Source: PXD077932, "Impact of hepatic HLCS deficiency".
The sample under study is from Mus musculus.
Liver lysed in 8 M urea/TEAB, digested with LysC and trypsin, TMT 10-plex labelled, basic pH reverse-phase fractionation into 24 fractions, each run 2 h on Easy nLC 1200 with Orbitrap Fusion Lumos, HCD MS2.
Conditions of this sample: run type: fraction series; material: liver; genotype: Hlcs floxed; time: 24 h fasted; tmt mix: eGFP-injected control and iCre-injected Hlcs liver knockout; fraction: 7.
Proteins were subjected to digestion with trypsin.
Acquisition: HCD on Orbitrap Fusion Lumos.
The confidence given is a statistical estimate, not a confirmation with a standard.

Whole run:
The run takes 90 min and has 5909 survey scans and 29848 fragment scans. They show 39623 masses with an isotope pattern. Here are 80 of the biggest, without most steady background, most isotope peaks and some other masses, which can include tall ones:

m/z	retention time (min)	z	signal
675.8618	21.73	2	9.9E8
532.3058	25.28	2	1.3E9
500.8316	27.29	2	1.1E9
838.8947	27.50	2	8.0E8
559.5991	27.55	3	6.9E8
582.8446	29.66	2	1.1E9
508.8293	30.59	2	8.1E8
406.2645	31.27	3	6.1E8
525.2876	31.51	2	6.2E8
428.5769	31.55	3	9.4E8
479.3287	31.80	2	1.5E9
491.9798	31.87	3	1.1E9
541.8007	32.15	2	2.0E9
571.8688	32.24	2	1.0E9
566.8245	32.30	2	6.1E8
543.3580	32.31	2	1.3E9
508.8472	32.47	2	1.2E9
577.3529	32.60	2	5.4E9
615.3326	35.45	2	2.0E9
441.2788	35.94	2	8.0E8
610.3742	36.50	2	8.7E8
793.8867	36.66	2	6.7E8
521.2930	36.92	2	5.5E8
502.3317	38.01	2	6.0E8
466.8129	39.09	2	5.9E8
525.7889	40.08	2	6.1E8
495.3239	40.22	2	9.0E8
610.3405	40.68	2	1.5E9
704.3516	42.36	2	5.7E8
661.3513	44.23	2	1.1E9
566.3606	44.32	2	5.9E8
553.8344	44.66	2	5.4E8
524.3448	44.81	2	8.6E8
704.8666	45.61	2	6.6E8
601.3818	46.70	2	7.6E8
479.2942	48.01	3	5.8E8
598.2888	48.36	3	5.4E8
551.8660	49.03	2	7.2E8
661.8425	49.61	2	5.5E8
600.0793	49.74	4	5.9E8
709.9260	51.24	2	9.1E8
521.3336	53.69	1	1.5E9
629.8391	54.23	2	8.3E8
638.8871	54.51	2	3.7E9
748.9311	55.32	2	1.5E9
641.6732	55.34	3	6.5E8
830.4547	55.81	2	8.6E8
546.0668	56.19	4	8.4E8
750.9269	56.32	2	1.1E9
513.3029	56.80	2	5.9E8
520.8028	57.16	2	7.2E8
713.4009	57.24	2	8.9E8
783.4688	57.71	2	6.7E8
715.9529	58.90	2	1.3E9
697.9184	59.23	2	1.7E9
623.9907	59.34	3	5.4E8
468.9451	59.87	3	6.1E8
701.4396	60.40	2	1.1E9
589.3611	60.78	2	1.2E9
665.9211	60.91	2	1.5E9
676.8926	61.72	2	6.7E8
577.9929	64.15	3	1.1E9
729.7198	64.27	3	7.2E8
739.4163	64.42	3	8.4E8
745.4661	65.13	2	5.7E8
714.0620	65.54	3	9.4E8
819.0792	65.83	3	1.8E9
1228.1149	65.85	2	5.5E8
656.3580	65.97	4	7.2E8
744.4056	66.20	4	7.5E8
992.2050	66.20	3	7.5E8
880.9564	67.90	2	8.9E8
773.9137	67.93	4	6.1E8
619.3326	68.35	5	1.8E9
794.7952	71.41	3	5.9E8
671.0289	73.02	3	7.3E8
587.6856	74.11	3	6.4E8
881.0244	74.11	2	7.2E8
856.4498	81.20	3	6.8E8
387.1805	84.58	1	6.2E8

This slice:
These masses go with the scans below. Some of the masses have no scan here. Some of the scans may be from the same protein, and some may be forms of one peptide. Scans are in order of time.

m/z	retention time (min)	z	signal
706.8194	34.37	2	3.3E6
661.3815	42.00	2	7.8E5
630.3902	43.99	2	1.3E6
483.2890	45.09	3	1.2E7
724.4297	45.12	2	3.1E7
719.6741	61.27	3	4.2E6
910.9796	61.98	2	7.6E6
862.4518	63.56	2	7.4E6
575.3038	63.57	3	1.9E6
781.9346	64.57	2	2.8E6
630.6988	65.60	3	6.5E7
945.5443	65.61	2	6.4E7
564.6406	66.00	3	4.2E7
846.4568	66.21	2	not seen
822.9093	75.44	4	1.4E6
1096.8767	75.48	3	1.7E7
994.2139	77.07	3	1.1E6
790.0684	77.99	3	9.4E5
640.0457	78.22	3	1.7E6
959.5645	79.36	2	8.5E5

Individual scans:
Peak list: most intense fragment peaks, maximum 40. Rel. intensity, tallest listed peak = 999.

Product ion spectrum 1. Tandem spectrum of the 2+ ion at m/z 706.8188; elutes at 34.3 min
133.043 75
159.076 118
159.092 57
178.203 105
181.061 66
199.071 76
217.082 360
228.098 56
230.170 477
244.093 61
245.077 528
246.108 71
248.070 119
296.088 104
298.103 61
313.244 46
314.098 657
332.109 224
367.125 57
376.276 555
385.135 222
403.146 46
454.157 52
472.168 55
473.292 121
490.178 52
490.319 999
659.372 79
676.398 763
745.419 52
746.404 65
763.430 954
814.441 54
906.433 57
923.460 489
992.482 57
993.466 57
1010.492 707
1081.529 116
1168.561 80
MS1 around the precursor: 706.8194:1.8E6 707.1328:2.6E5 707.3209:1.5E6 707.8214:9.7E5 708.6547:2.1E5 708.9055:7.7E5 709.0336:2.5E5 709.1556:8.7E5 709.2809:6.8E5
Rank 1: DESASC[Carbamidomethyl]SWNK[TMT6plex] 0.99
Source protein: Xylulose kinase (Xylb, Q3TNA1)
Marked peaks:
133.043 75 "immonium C(cam)"
159.076 118 "int. SA"
159.092 57 "immonium W"
178.203 105 "?"
181.061 66 "?"
199.071 76 "?"
217.082 360 "a2"
228.098 56 "int. SAS-H2O"
230.170 477 "tag ion"
244.093 61 "?"
245.077 528 "b2"
246.108 71 "int. SAS"
248.070 119 "int. SC[Carbamidomethyl]"
296.088 104 "?"
298.103 61 "?"
313.244 46 "?"
314.098 657 "b3-H2O"
332.109 224 "b3"
367.125 57 "?"
376.276 555 "y1"
385.135 222 "b4-H2O"
403.146 46 "b4"
454.157 52 "?"
472.168 55 "b5-H2O"
473.292 121 "y2-NH3"
490.178 52 "b5"
490.319 999 "y2"
659.372 79 "y3-NH3"
676.398 763 "y3"
745.419 52 "y4-H2O"
746.404 65 "y4-NH3"
763.430 954 "y4"
814.441 54 "?"
906.433 57 "y5-NH3"
923.460 489 "y5"
992.482 57 "y6-H2O"
993.466 57 "y6-NH3"
1010.492 707 "y6"
1081.529 116 "y7"
1168.561 80 "y8"

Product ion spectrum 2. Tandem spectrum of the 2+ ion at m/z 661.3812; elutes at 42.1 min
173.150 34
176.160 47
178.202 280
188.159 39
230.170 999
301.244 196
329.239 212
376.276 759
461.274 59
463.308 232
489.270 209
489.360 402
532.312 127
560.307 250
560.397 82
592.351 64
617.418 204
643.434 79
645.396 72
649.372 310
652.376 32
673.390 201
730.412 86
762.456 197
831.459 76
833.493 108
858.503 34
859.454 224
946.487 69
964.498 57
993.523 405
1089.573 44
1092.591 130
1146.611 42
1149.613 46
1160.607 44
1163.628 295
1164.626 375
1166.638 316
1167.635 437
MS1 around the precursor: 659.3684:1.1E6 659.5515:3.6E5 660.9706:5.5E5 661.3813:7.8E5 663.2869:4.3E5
Rank 1: [TMT6plex]-VC[Carbamidomethyl]ALGESK[TMT6plex] 0.99
Source protein: WD repeat-containing protein 1 (Wdr1, O88342)
Marked peaks:
173.150 34 "?"
176.160 47 "?"
178.202 280 "?"
188.159 39 "?"
230.170 999 "tag ion"
301.244 196 "a1"
329.239 212 "b1"
376.276 759 "y1"
461.274 59 "a2"
463.308 232 "y2"
489.270 209 "b2"
489.360 402 "?"
532.312 127 "a3"
560.307 250 "b3"
560.397 82 "?"
592.351 64 "y3"
617.418 204 "?"
643.434 79 "?"
645.396 72 "a4"
649.372 310 "y4"
652.376 32 "p-H2O 2+"
673.390 201 "b4"
730.412 86 "b5"
762.456 197 "y5"
831.459 76 "a6"
833.493 108 "y6"
858.503 34 "?"
859.454 224 "b6"
946.487 69 "b7"
964.498 57 "?"
993.523 405 "y7"
1089.573 44 "?"
1092.591 130 "?"
1146.611 42 "?"
1149.613 46 "?"
1160.607 44 "?"
1163.628 295 "?"
1164.626 375 "?"
1166.638 316 "?"
1167.635 437 "?"

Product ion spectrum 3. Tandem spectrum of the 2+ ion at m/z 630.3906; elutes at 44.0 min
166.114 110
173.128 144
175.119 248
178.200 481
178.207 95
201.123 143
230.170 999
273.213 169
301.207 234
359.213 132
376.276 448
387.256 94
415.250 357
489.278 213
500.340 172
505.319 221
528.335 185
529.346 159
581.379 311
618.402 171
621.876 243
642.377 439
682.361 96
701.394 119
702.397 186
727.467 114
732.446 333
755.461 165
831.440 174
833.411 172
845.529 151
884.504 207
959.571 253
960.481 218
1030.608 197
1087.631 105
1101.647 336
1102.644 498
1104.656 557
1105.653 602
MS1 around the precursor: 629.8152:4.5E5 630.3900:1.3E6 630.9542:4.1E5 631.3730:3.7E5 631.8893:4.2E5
Rank 1: [TMT6plex]-ANINIEK[TMT6plex] 0.99
Source protein: Ras-related protein Rab-10 (Rab10, P61027)
Marked peaks:
166.114 110 "?"
173.128 144 "?"
175.119 248 "?"
178.200 481 "?"
178.207 95 "?"
201.123 143 "?"
230.170 999 "tag ion"
273.213 169 "a1"
301.207 234 "b1"
359.213 132 "?"
376.276 448 "y1"
387.256 94 "a2"
415.250 357 "b2"
489.278 213 "?"
500.340 172 "a3"
505.319 221 "y2"
528.335 185 "b3"
529.346 159 "?"
581.379 311 "?"
618.402 171 "y3"
621.876 243 "p-NH3 2+"
642.377 439 "b4"
682.361 96 "?"
701.394 119 "?"
702.397 186 "?"
727.467 114 "a5"
732.446 333 "y4"
755.461 165 "b5"
831.440 174 "?"
833.411 172 "?"
845.529 151 "y5"
884.504 207 "b6"
959.571 253 "y6"
960.481 218 "?"
1030.608 197 "?"
1087.631 105 "?"
1101.647 336 "?"
1102.644 498 "?"
1104.656 557 "?"
1105.653 602 "?"

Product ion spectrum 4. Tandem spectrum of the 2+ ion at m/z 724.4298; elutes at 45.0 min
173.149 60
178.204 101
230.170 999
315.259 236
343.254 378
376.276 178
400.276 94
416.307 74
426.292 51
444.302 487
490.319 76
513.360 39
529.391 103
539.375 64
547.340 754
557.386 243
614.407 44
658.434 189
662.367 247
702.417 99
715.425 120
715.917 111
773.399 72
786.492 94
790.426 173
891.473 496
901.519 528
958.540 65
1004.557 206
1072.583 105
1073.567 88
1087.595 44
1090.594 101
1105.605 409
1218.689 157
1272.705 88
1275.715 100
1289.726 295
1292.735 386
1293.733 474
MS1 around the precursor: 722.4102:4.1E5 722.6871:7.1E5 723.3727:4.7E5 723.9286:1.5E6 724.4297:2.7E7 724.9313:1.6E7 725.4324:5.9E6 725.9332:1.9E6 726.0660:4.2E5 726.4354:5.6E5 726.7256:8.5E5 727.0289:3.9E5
Rank 1: [TMT6plex]-LTITQDGNK[TMT6plex] 0.99
Source protein: Fatty acid-binding protein, intestinal (Fabp2, P55050)
Marked peaks:
173.149 60 "?"
178.204 101 "?"
230.170 999 "tag ion"
315.259 236 "a1"
343.254 378 "b1"
376.276 178 "y1"
400.276 94 "?"
416.307 74 "a2"
426.292 51 "b2-H2O"
444.302 487 "b2"
490.319 76 "y2"
513.360 39 "?"
529.391 103 "a3"
539.375 64 "b3-H2O"
547.340 754 "y3"
557.386 243 "b3"
614.407 44 "?"
658.434 189 "b4"
662.367 247 "y4"
702.417 99 "?"
715.425 120 "p-H2O 2+"
715.917 111 "p-NH3 2+"
773.399 72 "y5-NH3"
786.492 94 "b5"
790.426 173 "y5"
891.473 496 "y6"
901.519 528 "b6"
958.540 65 "b7"
1004.557 206 "y7"
1072.583 105 "b8"
1073.567 88 "?"
1087.595 44 "y8-H2O"
1090.594 101 "?"
1105.605 409 "y8"
1218.689 157 "?"
1272.705 88 "?"
1275.715 100 "?"
1289.726 295 "?"
1292.735 386 "?"
1293.733 474 "?"

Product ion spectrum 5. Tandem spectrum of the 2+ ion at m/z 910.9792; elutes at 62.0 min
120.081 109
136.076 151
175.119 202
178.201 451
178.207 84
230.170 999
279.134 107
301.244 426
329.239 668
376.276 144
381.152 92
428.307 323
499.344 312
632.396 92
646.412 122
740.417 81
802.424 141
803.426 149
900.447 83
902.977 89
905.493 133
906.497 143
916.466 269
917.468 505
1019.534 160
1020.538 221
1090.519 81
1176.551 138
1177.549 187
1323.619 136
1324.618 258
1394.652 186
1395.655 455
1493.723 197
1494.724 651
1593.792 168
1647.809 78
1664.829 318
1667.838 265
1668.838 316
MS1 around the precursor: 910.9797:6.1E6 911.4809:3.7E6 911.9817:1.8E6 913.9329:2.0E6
Rank 1: [TMT6plex]-VVAFSGDNPASLAGMR 0.90
Source protein: Xylulose kinase (Xylb, Q3TNA1)
Marked peaks:
120.081 109 "immonium F"
136.076 151 "?"
175.119 202 "y1"
178.201 451 "?"
178.207 84 "?"
230.170 999 "tag ion"
279.134 107 "?"
301.244 426 "a1"
329.239 668 "b1"
376.276 144 "?"
381.152 92 "?"
428.307 323 "b2"
499.344 312 "b3"
632.396 92 "?"
646.412 122 "b4"
740.417 81 "?"
802.424 141 "y8"
803.426 149 "?"
900.447 83 "?"
902.977 89 "?"
905.493 133 "b7"
906.497 143 "b7 isotope"
916.466 269 "y9"
917.468 505 "?"
1019.534 160 "b8"
1020.538 221 "?"
1090.519 81 "?"
1176.551 138 "?"
1177.549 187 "?"
1323.619 136 "?"
1324.618 258 "?"
1394.652 186 "?"
1395.655 455 "?"
1493.723 197 "?"
1494.724 651 "?"
1593.792 168 "?"
1647.809 78 "?"
1664.829 318 "?"
1667.838 265 "?"
1668.838 316 "?"

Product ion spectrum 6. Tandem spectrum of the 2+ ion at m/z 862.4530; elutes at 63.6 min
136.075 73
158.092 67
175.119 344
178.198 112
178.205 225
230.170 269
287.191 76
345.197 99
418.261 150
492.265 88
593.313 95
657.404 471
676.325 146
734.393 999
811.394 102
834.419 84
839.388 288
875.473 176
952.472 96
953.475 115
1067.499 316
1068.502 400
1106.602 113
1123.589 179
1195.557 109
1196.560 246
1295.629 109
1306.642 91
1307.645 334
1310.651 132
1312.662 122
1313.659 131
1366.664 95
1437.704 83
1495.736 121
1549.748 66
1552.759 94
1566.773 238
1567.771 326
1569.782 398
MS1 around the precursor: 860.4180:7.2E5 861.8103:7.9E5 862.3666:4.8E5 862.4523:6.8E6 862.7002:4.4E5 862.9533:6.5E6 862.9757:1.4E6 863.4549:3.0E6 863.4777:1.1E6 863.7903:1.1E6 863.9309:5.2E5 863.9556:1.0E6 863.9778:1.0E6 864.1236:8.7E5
Rank 1: [TMT6plex]-GNW[Dioxidation]GYLDQVAALR 0.90
Source protein: Pyrethroid hydrolase Ces2a (Ces2a, Q8QZR3) (or a close relative)
Marked peaks:
136.075 73 "immonium Y"
158.092 67 "y1-NH3"
175.119 344 "y1"
178.198 112 "?"
178.205 225 "?"
230.170 269 "tag ion"
287.191 76 "b1"
345.197 99 "?"
418.261 150 "?"
492.265 88 "?"
593.313 95 "?"
657.404 471 "y6"
676.325 146 "b4"
734.393 999 "?"
811.394 102 "a5"
834.419 84 "?"
839.388 288 "b5"
875.473 176 "?"
952.472 96 "b6"
953.475 115 "b6 isotope"
1067.499 316 "b7"
1068.502 400 "b7 isotope"
1106.602 113 "?"
1123.589 179 "?"
1195.557 109 "b8"
1196.560 246 "?"
1295.629 109 "?"
1306.642 91 "y11-NH3"
1307.645 334 "?"
1310.651 132 "?"
1312.662 122 "?"
1313.659 131 "?"
1366.664 95 "?"
1437.704 83 "y12"
1495.736 121 "?"
1549.748 66 "?"
1552.759 94 "?"
1566.773 238 "?"
1567.771 326 "?"
1569.782 398 "?"

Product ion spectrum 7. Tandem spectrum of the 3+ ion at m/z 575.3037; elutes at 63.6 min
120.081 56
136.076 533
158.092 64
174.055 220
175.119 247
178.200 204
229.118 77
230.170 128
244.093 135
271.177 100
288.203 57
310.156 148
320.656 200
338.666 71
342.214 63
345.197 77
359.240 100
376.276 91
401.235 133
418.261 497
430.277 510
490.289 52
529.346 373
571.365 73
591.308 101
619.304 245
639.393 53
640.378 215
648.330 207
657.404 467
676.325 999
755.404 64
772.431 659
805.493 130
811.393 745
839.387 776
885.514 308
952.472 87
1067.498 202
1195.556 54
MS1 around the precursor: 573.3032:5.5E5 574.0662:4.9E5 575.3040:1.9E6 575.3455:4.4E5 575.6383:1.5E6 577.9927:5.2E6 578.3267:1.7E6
Same neutral mass as scan 6, at another charge and at about the same time. Recurring here: scan 6's b4, b5, b6, b7, b8, y1 and y6.
Rank 1: [TMT6plex]-GNW[Dioxidation]GYLDQVAALR 0.90
Source protein: Pyrethroid hydrolase Ces2a (Ces2a, Q8QZR3) (or a close relative)
Marked peaks:
120.081 56 "?"
136.076 533 "immonium Y"
158.092 64 "y1-NH3"
174.055 220 "?"
175.119 247 "y1"
178.200 204 "?"
229.118 77 "int. LD"
230.170 128 "tag ion"
244.093 135 "int. DQ"
271.177 100 "y2-NH3"
288.203 57 "y2"
310.156 148 "?"
320.656 200 "?"
338.666 71 "?"
342.214 63 "y3-NH3"
345.197 77 "?"
359.240 100 "y3"
376.276 91 "?"
401.235 133 "b2"
418.261 497 "?"
430.277 510 "y4"
490.289 52 "?"
529.346 373 "y5"
571.365 73 "?"
591.308 101 "a3"
619.304 245 "b3"
639.393 53 "?"
640.378 215 "y6-NH3"
648.330 207 "a4"
657.404 467 "y6"
676.325 999 "b4"
755.404 64 "y7-NH3"
772.431 659 "y7"
805.493 130 "?"
811.393 745 "a5"
839.387 776 "b5"
885.514 308 "y8"
952.472 87 "b6"
1067.498 202 "b7"
1195.556 54 "b8"

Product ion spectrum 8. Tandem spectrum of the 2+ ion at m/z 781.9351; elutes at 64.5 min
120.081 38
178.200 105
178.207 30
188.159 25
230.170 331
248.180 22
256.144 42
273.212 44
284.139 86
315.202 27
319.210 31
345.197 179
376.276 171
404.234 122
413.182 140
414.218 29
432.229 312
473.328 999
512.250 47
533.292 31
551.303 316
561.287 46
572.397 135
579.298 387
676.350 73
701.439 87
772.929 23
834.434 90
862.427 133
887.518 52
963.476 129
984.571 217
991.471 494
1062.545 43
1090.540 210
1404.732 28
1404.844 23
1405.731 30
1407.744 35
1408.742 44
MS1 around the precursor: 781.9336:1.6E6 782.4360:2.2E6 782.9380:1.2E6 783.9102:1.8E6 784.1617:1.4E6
Rank 1: [TMT6plex]-DSFPWEVPK[TMT6plex] 0.99
Source protein: S-adenosylmethionine synthase isoform type-2 (Mat2a, Q3THS6)
Marked peaks:
120.081 38 "immonium F"
178.200 105 "?"
178.207 30 "?"
188.159 25 "?"
230.170 331 "tag ion"
248.180 22 "?"
256.144 42 "int. PW-CO"
273.212 44 "?"
284.139 86 "int. PW"
315.202 27 "?"
319.210 31 "?"
345.197 179 "b1"
376.276 171 "y1"
404.234 122 "a2"
413.182 140 "int. PWE"
414.218 29 "b2-H2O"
432.229 312 "b2"
473.328 999 "y2"
512.250 47 "int. PWEV"
533.292 31 "?"
551.303 316 "a3"
561.287 46 "b3-H2O"
572.397 135 "y3"
579.298 387 "b3"
676.350 73 "b4"
701.439 87 "y4"
772.929 23 "p-H2O 2+"
834.434 90 "a5"
862.427 133 "b5"
887.518 52 "y5"
963.476 129 "a6"
984.571 217 "y6"
991.471 494 "b6"
1062.545 43 "a7"
1090.540 210 "b7"
1404.732 28 "?"
1404.844 23 "?"
1405.731 30 "?"
1407.744 35 "?"
1408.742 44 "?"

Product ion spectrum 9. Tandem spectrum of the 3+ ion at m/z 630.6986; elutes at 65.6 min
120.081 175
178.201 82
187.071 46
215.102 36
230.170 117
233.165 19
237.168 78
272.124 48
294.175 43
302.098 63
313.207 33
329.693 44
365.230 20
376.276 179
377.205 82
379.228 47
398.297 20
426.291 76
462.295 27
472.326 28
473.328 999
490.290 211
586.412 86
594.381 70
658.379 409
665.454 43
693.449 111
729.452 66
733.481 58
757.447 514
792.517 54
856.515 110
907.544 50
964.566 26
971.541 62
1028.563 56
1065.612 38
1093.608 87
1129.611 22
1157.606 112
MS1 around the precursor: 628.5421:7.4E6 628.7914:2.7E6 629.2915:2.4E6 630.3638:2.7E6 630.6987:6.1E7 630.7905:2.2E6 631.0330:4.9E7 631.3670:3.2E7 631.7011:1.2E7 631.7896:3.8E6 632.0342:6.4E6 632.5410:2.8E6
Rank 1: [TMT6plex]-M[Oxidation]IPAVVDGEFLPK[TMT6plex] 0.99
Source protein: Pyrethroid hydrolase Ces2a (Ces2a, Q8QZR3)
Marked peaks:
120.081 175 "immonium F"
178.201 82 "?"
187.071 46 "int. GE"
215.102 36 "int. VD"
230.170 117 "tag ion"
233.165 19 "?"
237.168 78 "y2 2+"
272.124 48 "int. VDG"
294.175 43 "?"
302.098 63 "int. DGE"
313.207 33 "?"
329.693 44 "?"
365.230 20 "?"
376.276 179 "y1"
377.205 82 "b1"
379.228 47 "?"
398.297 20 "?"
426.291 76 "b2-CH4SO"
462.295 27 "a2"
472.326 28 "?"
473.328 999 "y2"
490.290 211 "b2"
586.412 86 "y3"
594.381 70 "b4-CH4SO"
658.379 409 "b4"
665.454 43 "?"
693.449 111 "b5-CH4SO"
729.452 66 "a5"
733.481 58 "y4"
757.447 514 "b5"
792.517 54 "b6-CH4SO"
856.515 110 "b6"
907.544 50 "b7-CH4SO"
964.566 26 "b8-CH4SO"
971.541 62 "b7"
1028.563 56 "b8"
1065.612 38 "?"
1093.608 87 "b9-CH4SO"
1129.611 22 "a9"
1157.606 112 "b9"

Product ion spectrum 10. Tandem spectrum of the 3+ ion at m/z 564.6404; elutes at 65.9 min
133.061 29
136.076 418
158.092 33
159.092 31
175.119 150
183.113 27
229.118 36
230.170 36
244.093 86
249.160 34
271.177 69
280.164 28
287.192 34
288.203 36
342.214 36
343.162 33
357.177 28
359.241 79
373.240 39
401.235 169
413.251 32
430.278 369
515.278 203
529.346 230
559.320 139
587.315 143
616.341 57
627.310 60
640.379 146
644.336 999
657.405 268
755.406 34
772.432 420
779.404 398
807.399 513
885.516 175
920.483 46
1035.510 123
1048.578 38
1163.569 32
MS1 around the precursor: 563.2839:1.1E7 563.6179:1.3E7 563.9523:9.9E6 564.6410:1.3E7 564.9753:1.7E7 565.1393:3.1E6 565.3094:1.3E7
Compared with scan 7, this peptide measures about 31.99 Da lighter. Recurring here: that scan's y1, y2, y3, y4, y5, y6, y7 and y8. Moved by the same mass: scan 7's b3 to 587.315, b4 to 644.336, b5 to 807.399, b6 to 920.483, b7 to 1035.510.
Rank 1: [TMT6plex]-GNWGYLDQVAALR 0.99
Source protein: Pyrethroid hydrolase Ces2a (Ces2a, Q8QZR3) (or a close relative)
Marked peaks:
133.061 29 "?"
136.076 418 "immonium Y"
158.092 33 "y1-NH3"
159.092 31 "immonium W"
175.119 150 "y1"
183.113 27 "?"
229.118 36 "int. LD"
230.170 36 "tag ion"
244.093 86 "int. DQ"
249.160 34 "?"
271.177 69 "y2-NH3"
280.164 28 "?"
287.192 34 "b1"
288.203 36 "y2"
342.214 36 "y3-NH3"
343.162 33 "int. DQV"
357.177 28 "int. LDQ"
359.241 79 "y3"
373.240 39 "a2"
401.235 169 "b2"
413.251 32 "y4-NH3"
430.278 369 "y4"
515.278 203 "?"
529.346 230 "y5"
559.320 139 "a3"
587.315 143 "b3"
616.341 57 "a4"
627.310 60 "b4-NH3"
640.379 146 "y6-NH3"
644.336 999 "b4"
657.405 268 "y6"
755.406 34 "y7-NH3"
772.432 420 "y7"
779.404 398 "a5"
807.399 513 "b5"
885.516 175 "y8"
920.483 46 "b6"
1035.510 123 "b7"
1048.578 38 "y9"
1163.569 32 "b8"

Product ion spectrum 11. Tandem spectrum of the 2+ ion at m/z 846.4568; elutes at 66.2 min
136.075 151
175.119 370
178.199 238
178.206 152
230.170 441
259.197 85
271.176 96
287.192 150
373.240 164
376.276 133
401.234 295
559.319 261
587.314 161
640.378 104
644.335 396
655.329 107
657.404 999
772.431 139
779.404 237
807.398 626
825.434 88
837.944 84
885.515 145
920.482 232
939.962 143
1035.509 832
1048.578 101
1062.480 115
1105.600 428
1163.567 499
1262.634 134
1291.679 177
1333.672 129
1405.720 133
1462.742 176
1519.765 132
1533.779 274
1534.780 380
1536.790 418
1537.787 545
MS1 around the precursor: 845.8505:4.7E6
The same neutral mass as scan 10, at another charge and at about the same time. Shared peaks include that scan's b6, b7, b8, y1, y6, y7, y8 and y9.
Rank 1: [TMT6plex]-GNWGYLDQVAALR 0.99
Source protein: Pyrethroid hydrolase Ces2a (Ces2a, Q8QZR3) (or a close relative)
Marked peaks:
136.075 151 "immonium Y"
175.119 370 "y1"
178.199 238 "?"
178.206 152 "?"
230.170 441 "tag ion"
259.197 85 "a1"
271.176 96 "y2-NH3"
287.192 150 "b1"
373.240 164 "a2"
376.276 133 "?"
401.234 295 "b2"
559.319 261 "a3"
587.314 161 "b3"
640.378 104 "y6-NH3"
644.335 396 "b4"
655.329 107 "?"
657.404 999 "y6"
772.431 139 "y7"
779.404 237 "a5"
807.398 626 "b5"
825.434 88 "?"
837.944 84 "p-NH3 2+"
885.515 145 "y8"
920.482 232 "b6"
939.962 143 "?"
1035.509 832 "b7"
1048.578 101 "y9"
1062.480 115 "?"
1105.600 428 "y10"
1163.567 499 "b8"
1262.634 134 "b9"
1291.679 177 "y11"
1333.672 129 "b10"
1405.720 133 "y12"
1462.742 176 "?"
1519.765 132 "?"
1533.779 274 "?"
1534.780 380 "?"
1536.790 418 "?"
1537.787 545 "?"

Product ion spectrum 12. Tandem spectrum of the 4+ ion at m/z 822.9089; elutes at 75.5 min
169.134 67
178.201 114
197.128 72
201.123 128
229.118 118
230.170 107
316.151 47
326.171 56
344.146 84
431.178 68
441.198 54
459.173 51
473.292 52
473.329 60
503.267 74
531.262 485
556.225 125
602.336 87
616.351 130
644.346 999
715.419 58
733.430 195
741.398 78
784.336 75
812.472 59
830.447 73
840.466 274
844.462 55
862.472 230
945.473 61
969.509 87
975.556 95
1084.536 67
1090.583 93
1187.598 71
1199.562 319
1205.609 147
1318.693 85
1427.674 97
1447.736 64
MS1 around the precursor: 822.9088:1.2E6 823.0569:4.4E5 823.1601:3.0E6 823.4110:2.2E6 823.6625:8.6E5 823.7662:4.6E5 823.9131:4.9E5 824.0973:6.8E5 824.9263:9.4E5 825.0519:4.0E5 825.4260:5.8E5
Rank 1: [TMT6plex]-DGELPVEDDIDLSDVELDDLEK[TMT6plex]DEL 0.99
Source protein: Protein disulfide-isomerase A6 (Pdia6, Q922R8)
Marked peaks:
169.134 67 "int. PV-CO"
178.201 114 "?"
197.128 72 "int. PV"
201.123 128 "int. LS"
229.118 118 "int. VE"
230.170 107 "tag ion"
316.151 47 "int. DLS"
326.171 56 "int. PVE"
344.146 84 "int. VED"
431.178 68 "int. DLSD"
441.198 54 "int. PVED"
459.173 51 "int. VEDD"
473.292 52 "int. K[TMT6plex]D"
473.329 60 "?"
503.267 74 "a3"
531.262 485 "b3"
556.225 125 "int. PVEDD"
602.336 87 "int. EK[TMT6plex]D"
616.351 130 "a4"
644.346 999 "b4"
715.419 58 "y4-H2O"
733.430 195 "y4"
741.398 78 "b5"
784.336 75 "?"
812.472 59 "a6"
830.447 73 "?"
840.466 274 "b6"
844.462 55 "y5-H2O"
862.472 230 "y5"
945.473 61 "?"
969.509 87 "b7"
975.556 95 "y6"
1084.536 67 "b8"
1090.583 93 "y7"
1187.598 71 "y8-H2O"
1199.562 319 "b9"
1205.609 147 "y8"
1318.693 85 "y9"
1427.674 97 "b11"
1447.736 64 "y10"

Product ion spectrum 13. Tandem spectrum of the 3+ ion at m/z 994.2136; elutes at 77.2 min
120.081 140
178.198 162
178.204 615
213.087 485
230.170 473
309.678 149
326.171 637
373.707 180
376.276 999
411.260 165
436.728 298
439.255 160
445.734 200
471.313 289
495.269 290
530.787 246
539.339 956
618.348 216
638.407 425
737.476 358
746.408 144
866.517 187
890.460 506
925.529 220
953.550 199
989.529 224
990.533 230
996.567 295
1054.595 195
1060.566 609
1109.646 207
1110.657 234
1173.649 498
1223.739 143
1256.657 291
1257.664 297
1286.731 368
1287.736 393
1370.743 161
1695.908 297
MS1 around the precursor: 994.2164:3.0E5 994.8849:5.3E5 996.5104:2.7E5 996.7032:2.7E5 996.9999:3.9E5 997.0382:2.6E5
Rank 1: [TMT6plex]-GAIM[Oxidation]QSGVALLPDLISDTSEVVYK[TMT6plex] 0.99
Source protein: Pyrethroid hydrolase Ces2a (Ces2a, Q8QZR3)
Marked peaks:
120.081 140 "?"
178.198 162 "?"
178.204 615 "?"
213.087 485 "int. PD"
230.170 473 "tag ion"
309.678 149 "?"
326.171 637 "int. LPD"
373.707 180 "?"
376.276 999 "y1"
411.260 165 "?"
436.728 298 "?"
439.255 160 "int. LLPD"
445.734 200 "?"
471.313 289 "b3"
495.269 290 "?"
530.787 246 "?"
539.339 956 "y2"
618.348 216 "b4"
638.407 425 "y3"
737.476 358 "y4"
746.408 144 "b5"
866.517 187 "y5"
890.460 506 "b7"
925.529 220 "b8-CH4SO"
953.550 199 "y6"
989.529 224 "b8"
990.533 230 "b8 isotope"
996.567 295 "y16 2+"
1054.595 195 "y7"
1060.566 609 "b9"
1109.646 207 "b10-CH4SO"
1110.657 234 "b10-CH4SO isotope"
1173.649 498 "b10"
1223.739 143 "?"
1256.657 291 "y9"
1257.664 297 "y9 isotope"
1286.731 368 "b11"
1287.736 393 "b11 isotope"
1370.743 161 "?"
1695.908 297 "?"

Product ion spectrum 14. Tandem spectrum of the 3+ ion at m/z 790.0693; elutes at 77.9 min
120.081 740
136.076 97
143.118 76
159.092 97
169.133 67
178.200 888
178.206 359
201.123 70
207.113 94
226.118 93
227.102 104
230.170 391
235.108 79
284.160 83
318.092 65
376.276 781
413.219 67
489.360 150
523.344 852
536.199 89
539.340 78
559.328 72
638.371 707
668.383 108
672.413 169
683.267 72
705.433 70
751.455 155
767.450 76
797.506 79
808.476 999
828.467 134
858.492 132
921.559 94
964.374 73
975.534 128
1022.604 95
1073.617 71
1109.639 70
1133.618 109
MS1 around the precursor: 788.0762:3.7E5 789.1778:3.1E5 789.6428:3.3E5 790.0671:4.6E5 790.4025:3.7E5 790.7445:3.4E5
Rank 1: FSDDAFNTTFISTIGIDFK[TMT6plex] 0.99
Source protein: Ras-related protein Rab-10 (Rab10, P61027)
Marked peaks:
120.081 740 "immonium F"
136.076 97 "?"
143.118 76 "?"
159.092 97 "?"
169.133 67 "?"
178.200 888 "?"
178.206 359 "?"
201.123 70 "int. IS"
207.113 94 "a2"
226.118 93 "?"
227.102 104 "?"
230.170 391 "tag ion"
235.108 79 "b2"
284.160 83 "?"
318.092 65 "int. SDD"
376.276 781 "y1"
413.219 67 "?"
489.360 150 "?"
523.344 852 "y2"
536.199 89 "b5"
539.340 78 "?"
559.328 72 "?"
638.371 707 "y3"
668.383 108 "?"
672.413 169 "?"
683.267 72 "b6"
705.433 70 "?"
751.455 155 "y4"
767.450 76 "?"
797.506 79 "?"
808.476 999 "y5"
828.467 134 "?"
858.492 132 "?"
921.559 94 "y6"
964.374 73 "?"
975.534 128 "?"
1022.604 95 "y7"
1073.617 71 "?"
1109.639 70 "y8"
1133.618 109 "?"

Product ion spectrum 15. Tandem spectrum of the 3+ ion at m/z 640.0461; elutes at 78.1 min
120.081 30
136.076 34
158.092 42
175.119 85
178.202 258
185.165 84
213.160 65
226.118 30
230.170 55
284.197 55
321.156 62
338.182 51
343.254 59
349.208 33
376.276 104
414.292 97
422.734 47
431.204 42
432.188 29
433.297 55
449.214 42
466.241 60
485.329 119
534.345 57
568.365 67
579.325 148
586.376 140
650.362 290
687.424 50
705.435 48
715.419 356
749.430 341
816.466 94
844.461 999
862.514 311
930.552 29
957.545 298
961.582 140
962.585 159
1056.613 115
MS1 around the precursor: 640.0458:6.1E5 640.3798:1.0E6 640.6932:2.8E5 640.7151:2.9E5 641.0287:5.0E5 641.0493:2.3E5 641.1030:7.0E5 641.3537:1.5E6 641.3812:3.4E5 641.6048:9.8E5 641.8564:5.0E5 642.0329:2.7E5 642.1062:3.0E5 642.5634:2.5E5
Rank 1: [TMT6plex]-LAATEEIVIVAIQYR 0.99
Source protein: Pyrethroid hydrolase Ces2a (Ces2a, Q8QZR3)
Marked peaks:
120.081 30 "?"
136.076 34 "immonium Y"
158.092 42 "y1-NH3"
175.119 85 "y1"
178.202 258 "?"
185.165 84 "int. IV-CO"
213.160 65 "int. IV"
226.118 30 "?"
230.170 55 "tag ion"
284.197 55 "int. IVA"
321.156 62 "y2-NH3"
338.182 51 "y2"
343.254 59 "b1"
349.208 33 "?"
376.276 104 "?"
414.292 97 "b2"
422.734 47 "?"
431.204 42 "?"
432.188 29 "?"
433.297 55 "?"
449.214 42 "y3-NH3"
466.241 60 "y3"
485.329 119 "b3"
534.345 57 "?"
568.365 67 "b4-H2O"
579.325 148 "y4"
586.376 140 "b4"
650.362 290 "y5"
687.424 50 "a5"
705.435 48 "?"
715.419 356 "b5"
749.430 341 "y6"
816.466 94 "a6"
844.461 999 "b6"
862.514 311 "y7"
930.552 29 "?"
957.545 298 "b7"
961.582 140 "y8"
962.585 159 "y8 isotope"
1056.613 115 "b8"

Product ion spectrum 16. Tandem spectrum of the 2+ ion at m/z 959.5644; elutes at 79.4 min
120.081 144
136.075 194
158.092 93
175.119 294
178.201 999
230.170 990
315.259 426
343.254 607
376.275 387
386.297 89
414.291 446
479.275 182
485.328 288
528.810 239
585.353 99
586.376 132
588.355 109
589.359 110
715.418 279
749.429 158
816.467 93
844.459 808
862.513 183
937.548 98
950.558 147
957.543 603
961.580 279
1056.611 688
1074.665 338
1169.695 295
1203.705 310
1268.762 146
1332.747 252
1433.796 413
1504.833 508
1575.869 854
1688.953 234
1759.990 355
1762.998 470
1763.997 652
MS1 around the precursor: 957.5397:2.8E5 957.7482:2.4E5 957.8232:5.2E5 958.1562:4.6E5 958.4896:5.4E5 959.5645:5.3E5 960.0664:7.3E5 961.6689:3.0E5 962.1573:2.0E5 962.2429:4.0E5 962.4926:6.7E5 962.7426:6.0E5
The same neutral mass as scan 15, at another charge. Recurring here: that scan's b5, b6, b7, b8, y1, y6, y7 and y8.
Rank 1: [TMT6plex]-LAATEEIVIVAIQYR 0.99
Source protein: Pyrethroid hydrolase Ces2a (Ces2a, Q8QZR3)
Marked peaks:
120.081 144 "?"
136.075 194 "immonium Y"
158.092 93 "y1-NH3"
175.119 294 "y1"
178.201 999 "?"
230.170 990 "tag ion"
315.259 426 "a1"
343.254 607 "b1"
376.275 387 "?"
386.297 89 "a2"
414.291 446 "b2"
479.275 182 "?"
485.328 288 "b3"
528.810 239 "?"
585.353 99 "?"
586.376 132 "b4"
588.355 109 "?"
589.359 110 "?"
715.418 279 "b5"
749.429 158 "y6"
816.467 93 "a6"
844.459 808 "b6"
862.513 183 "y7"
937.548 98 "?"
950.558 147 "p-H2O 2+"
957.543 603 "b7"
961.580 279 "y8"
1056.611 688 "b8"
1074.665 338 "y9"
1169.695 295 "b9"
1203.705 310 "y10"
1268.762 146 "b10"
1332.747 252 "y11"
1433.796 413 "y12"
1504.833 508 "y13"
1575.869 854 "y14"
1688.953 234 "?"
1759.990 355 "?"
1762.998 470 "?"
1763.997 652 "?"

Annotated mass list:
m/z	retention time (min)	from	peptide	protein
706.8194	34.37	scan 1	DESASC[Carbamidomethyl]SWNK[TMT6plex]	Xylb
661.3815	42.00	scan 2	[TMT6plex]-VC[Carbamidomethyl]ALGESK[TMT6plex]	Wdr1
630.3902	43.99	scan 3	[TMT6plex]-ANINIEK[TMT6plex]	Rab10
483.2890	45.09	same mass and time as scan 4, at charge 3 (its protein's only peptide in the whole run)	[TMT6plex]-LTITQDGNK[TMT6plex]	Fabp2 (rests on one peptide)
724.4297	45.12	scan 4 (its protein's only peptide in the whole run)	[TMT6plex]-LTITQDGNK[TMT6plex]	Fabp2 (rests on one peptide)
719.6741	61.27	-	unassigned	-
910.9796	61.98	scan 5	[TMT6plex]-VVAFSGDNPASLAGMR	Xylb
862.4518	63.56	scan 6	[TMT6plex]-GNW[Dioxidation]GYLDQVAALR	Ces2a (or a close relative)
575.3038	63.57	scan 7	[TMT6plex]-GNW[Dioxidation]GYLDQVAALR	Ces2a (or a close relative)
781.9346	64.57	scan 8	[TMT6plex]-DSFPWEVPK[TMT6plex]	Mat2a
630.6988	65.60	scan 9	[TMT6plex]-M[Oxidation]IPAVVDGEFLPK[TMT6plex]	Ces2a
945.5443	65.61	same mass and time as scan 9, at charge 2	[TMT6plex]-M[Oxidation]IPAVVDGEFLPK[TMT6plex]	Ces2a
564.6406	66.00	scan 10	[TMT6plex]-GNWGYLDQVAALR	Ces2a (or a close relative)
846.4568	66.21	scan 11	[TMT6plex]-GNWGYLDQVAALR	Ces2a (or a close relative)
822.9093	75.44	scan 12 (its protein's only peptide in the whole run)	[TMT6plex]-DGELPVEDDIDLSDVELDDLEK[TMT6plex]DEL	Pdia6 (rests on one peptide)
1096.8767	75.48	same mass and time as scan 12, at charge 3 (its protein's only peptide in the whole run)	[TMT6plex]-DGELPVEDDIDLSDVELDDLEK[TMT6plex]DEL	Pdia6 (rests on one peptide)
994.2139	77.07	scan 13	[TMT6plex]-GAIM[Oxidation]QSGVALLPDLISDTSEVVYK[TMT6plex]	Ces2a
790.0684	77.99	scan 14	FSDDAFNTTFISTIGIDFK[TMT6plex]	Rab10
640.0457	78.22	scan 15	[TMT6plex]-LAATEEIVIVAIQYR	Ces2a
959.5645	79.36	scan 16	[TMT6plex]-LAATEEIVIVAIQYR	Ces2a

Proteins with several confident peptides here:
- Scans 1 and 5: 2 peptides of Xylulose kinase (Xylb, Q3TNA1). These scans cover residues 289-304 and 363-372 of its 551 residues.
- Scans 3 and 14: 2 peptides of Ras-related protein Rab-10 (Rab10, P61027). These scans cover residues 29-47 and 155-161 of its 200 residues.
- Scans 6, 7, 9, 10, 11, 13, 15 and 16: 4 peptides of Pyrethroid hydrolase Ces2a (Ces2a, Q8QZR3). These scans cover residues 163-177, 193-205, 248-271 and 308-320 of its 558 residues. 1 of the peptides could also come from a close relative.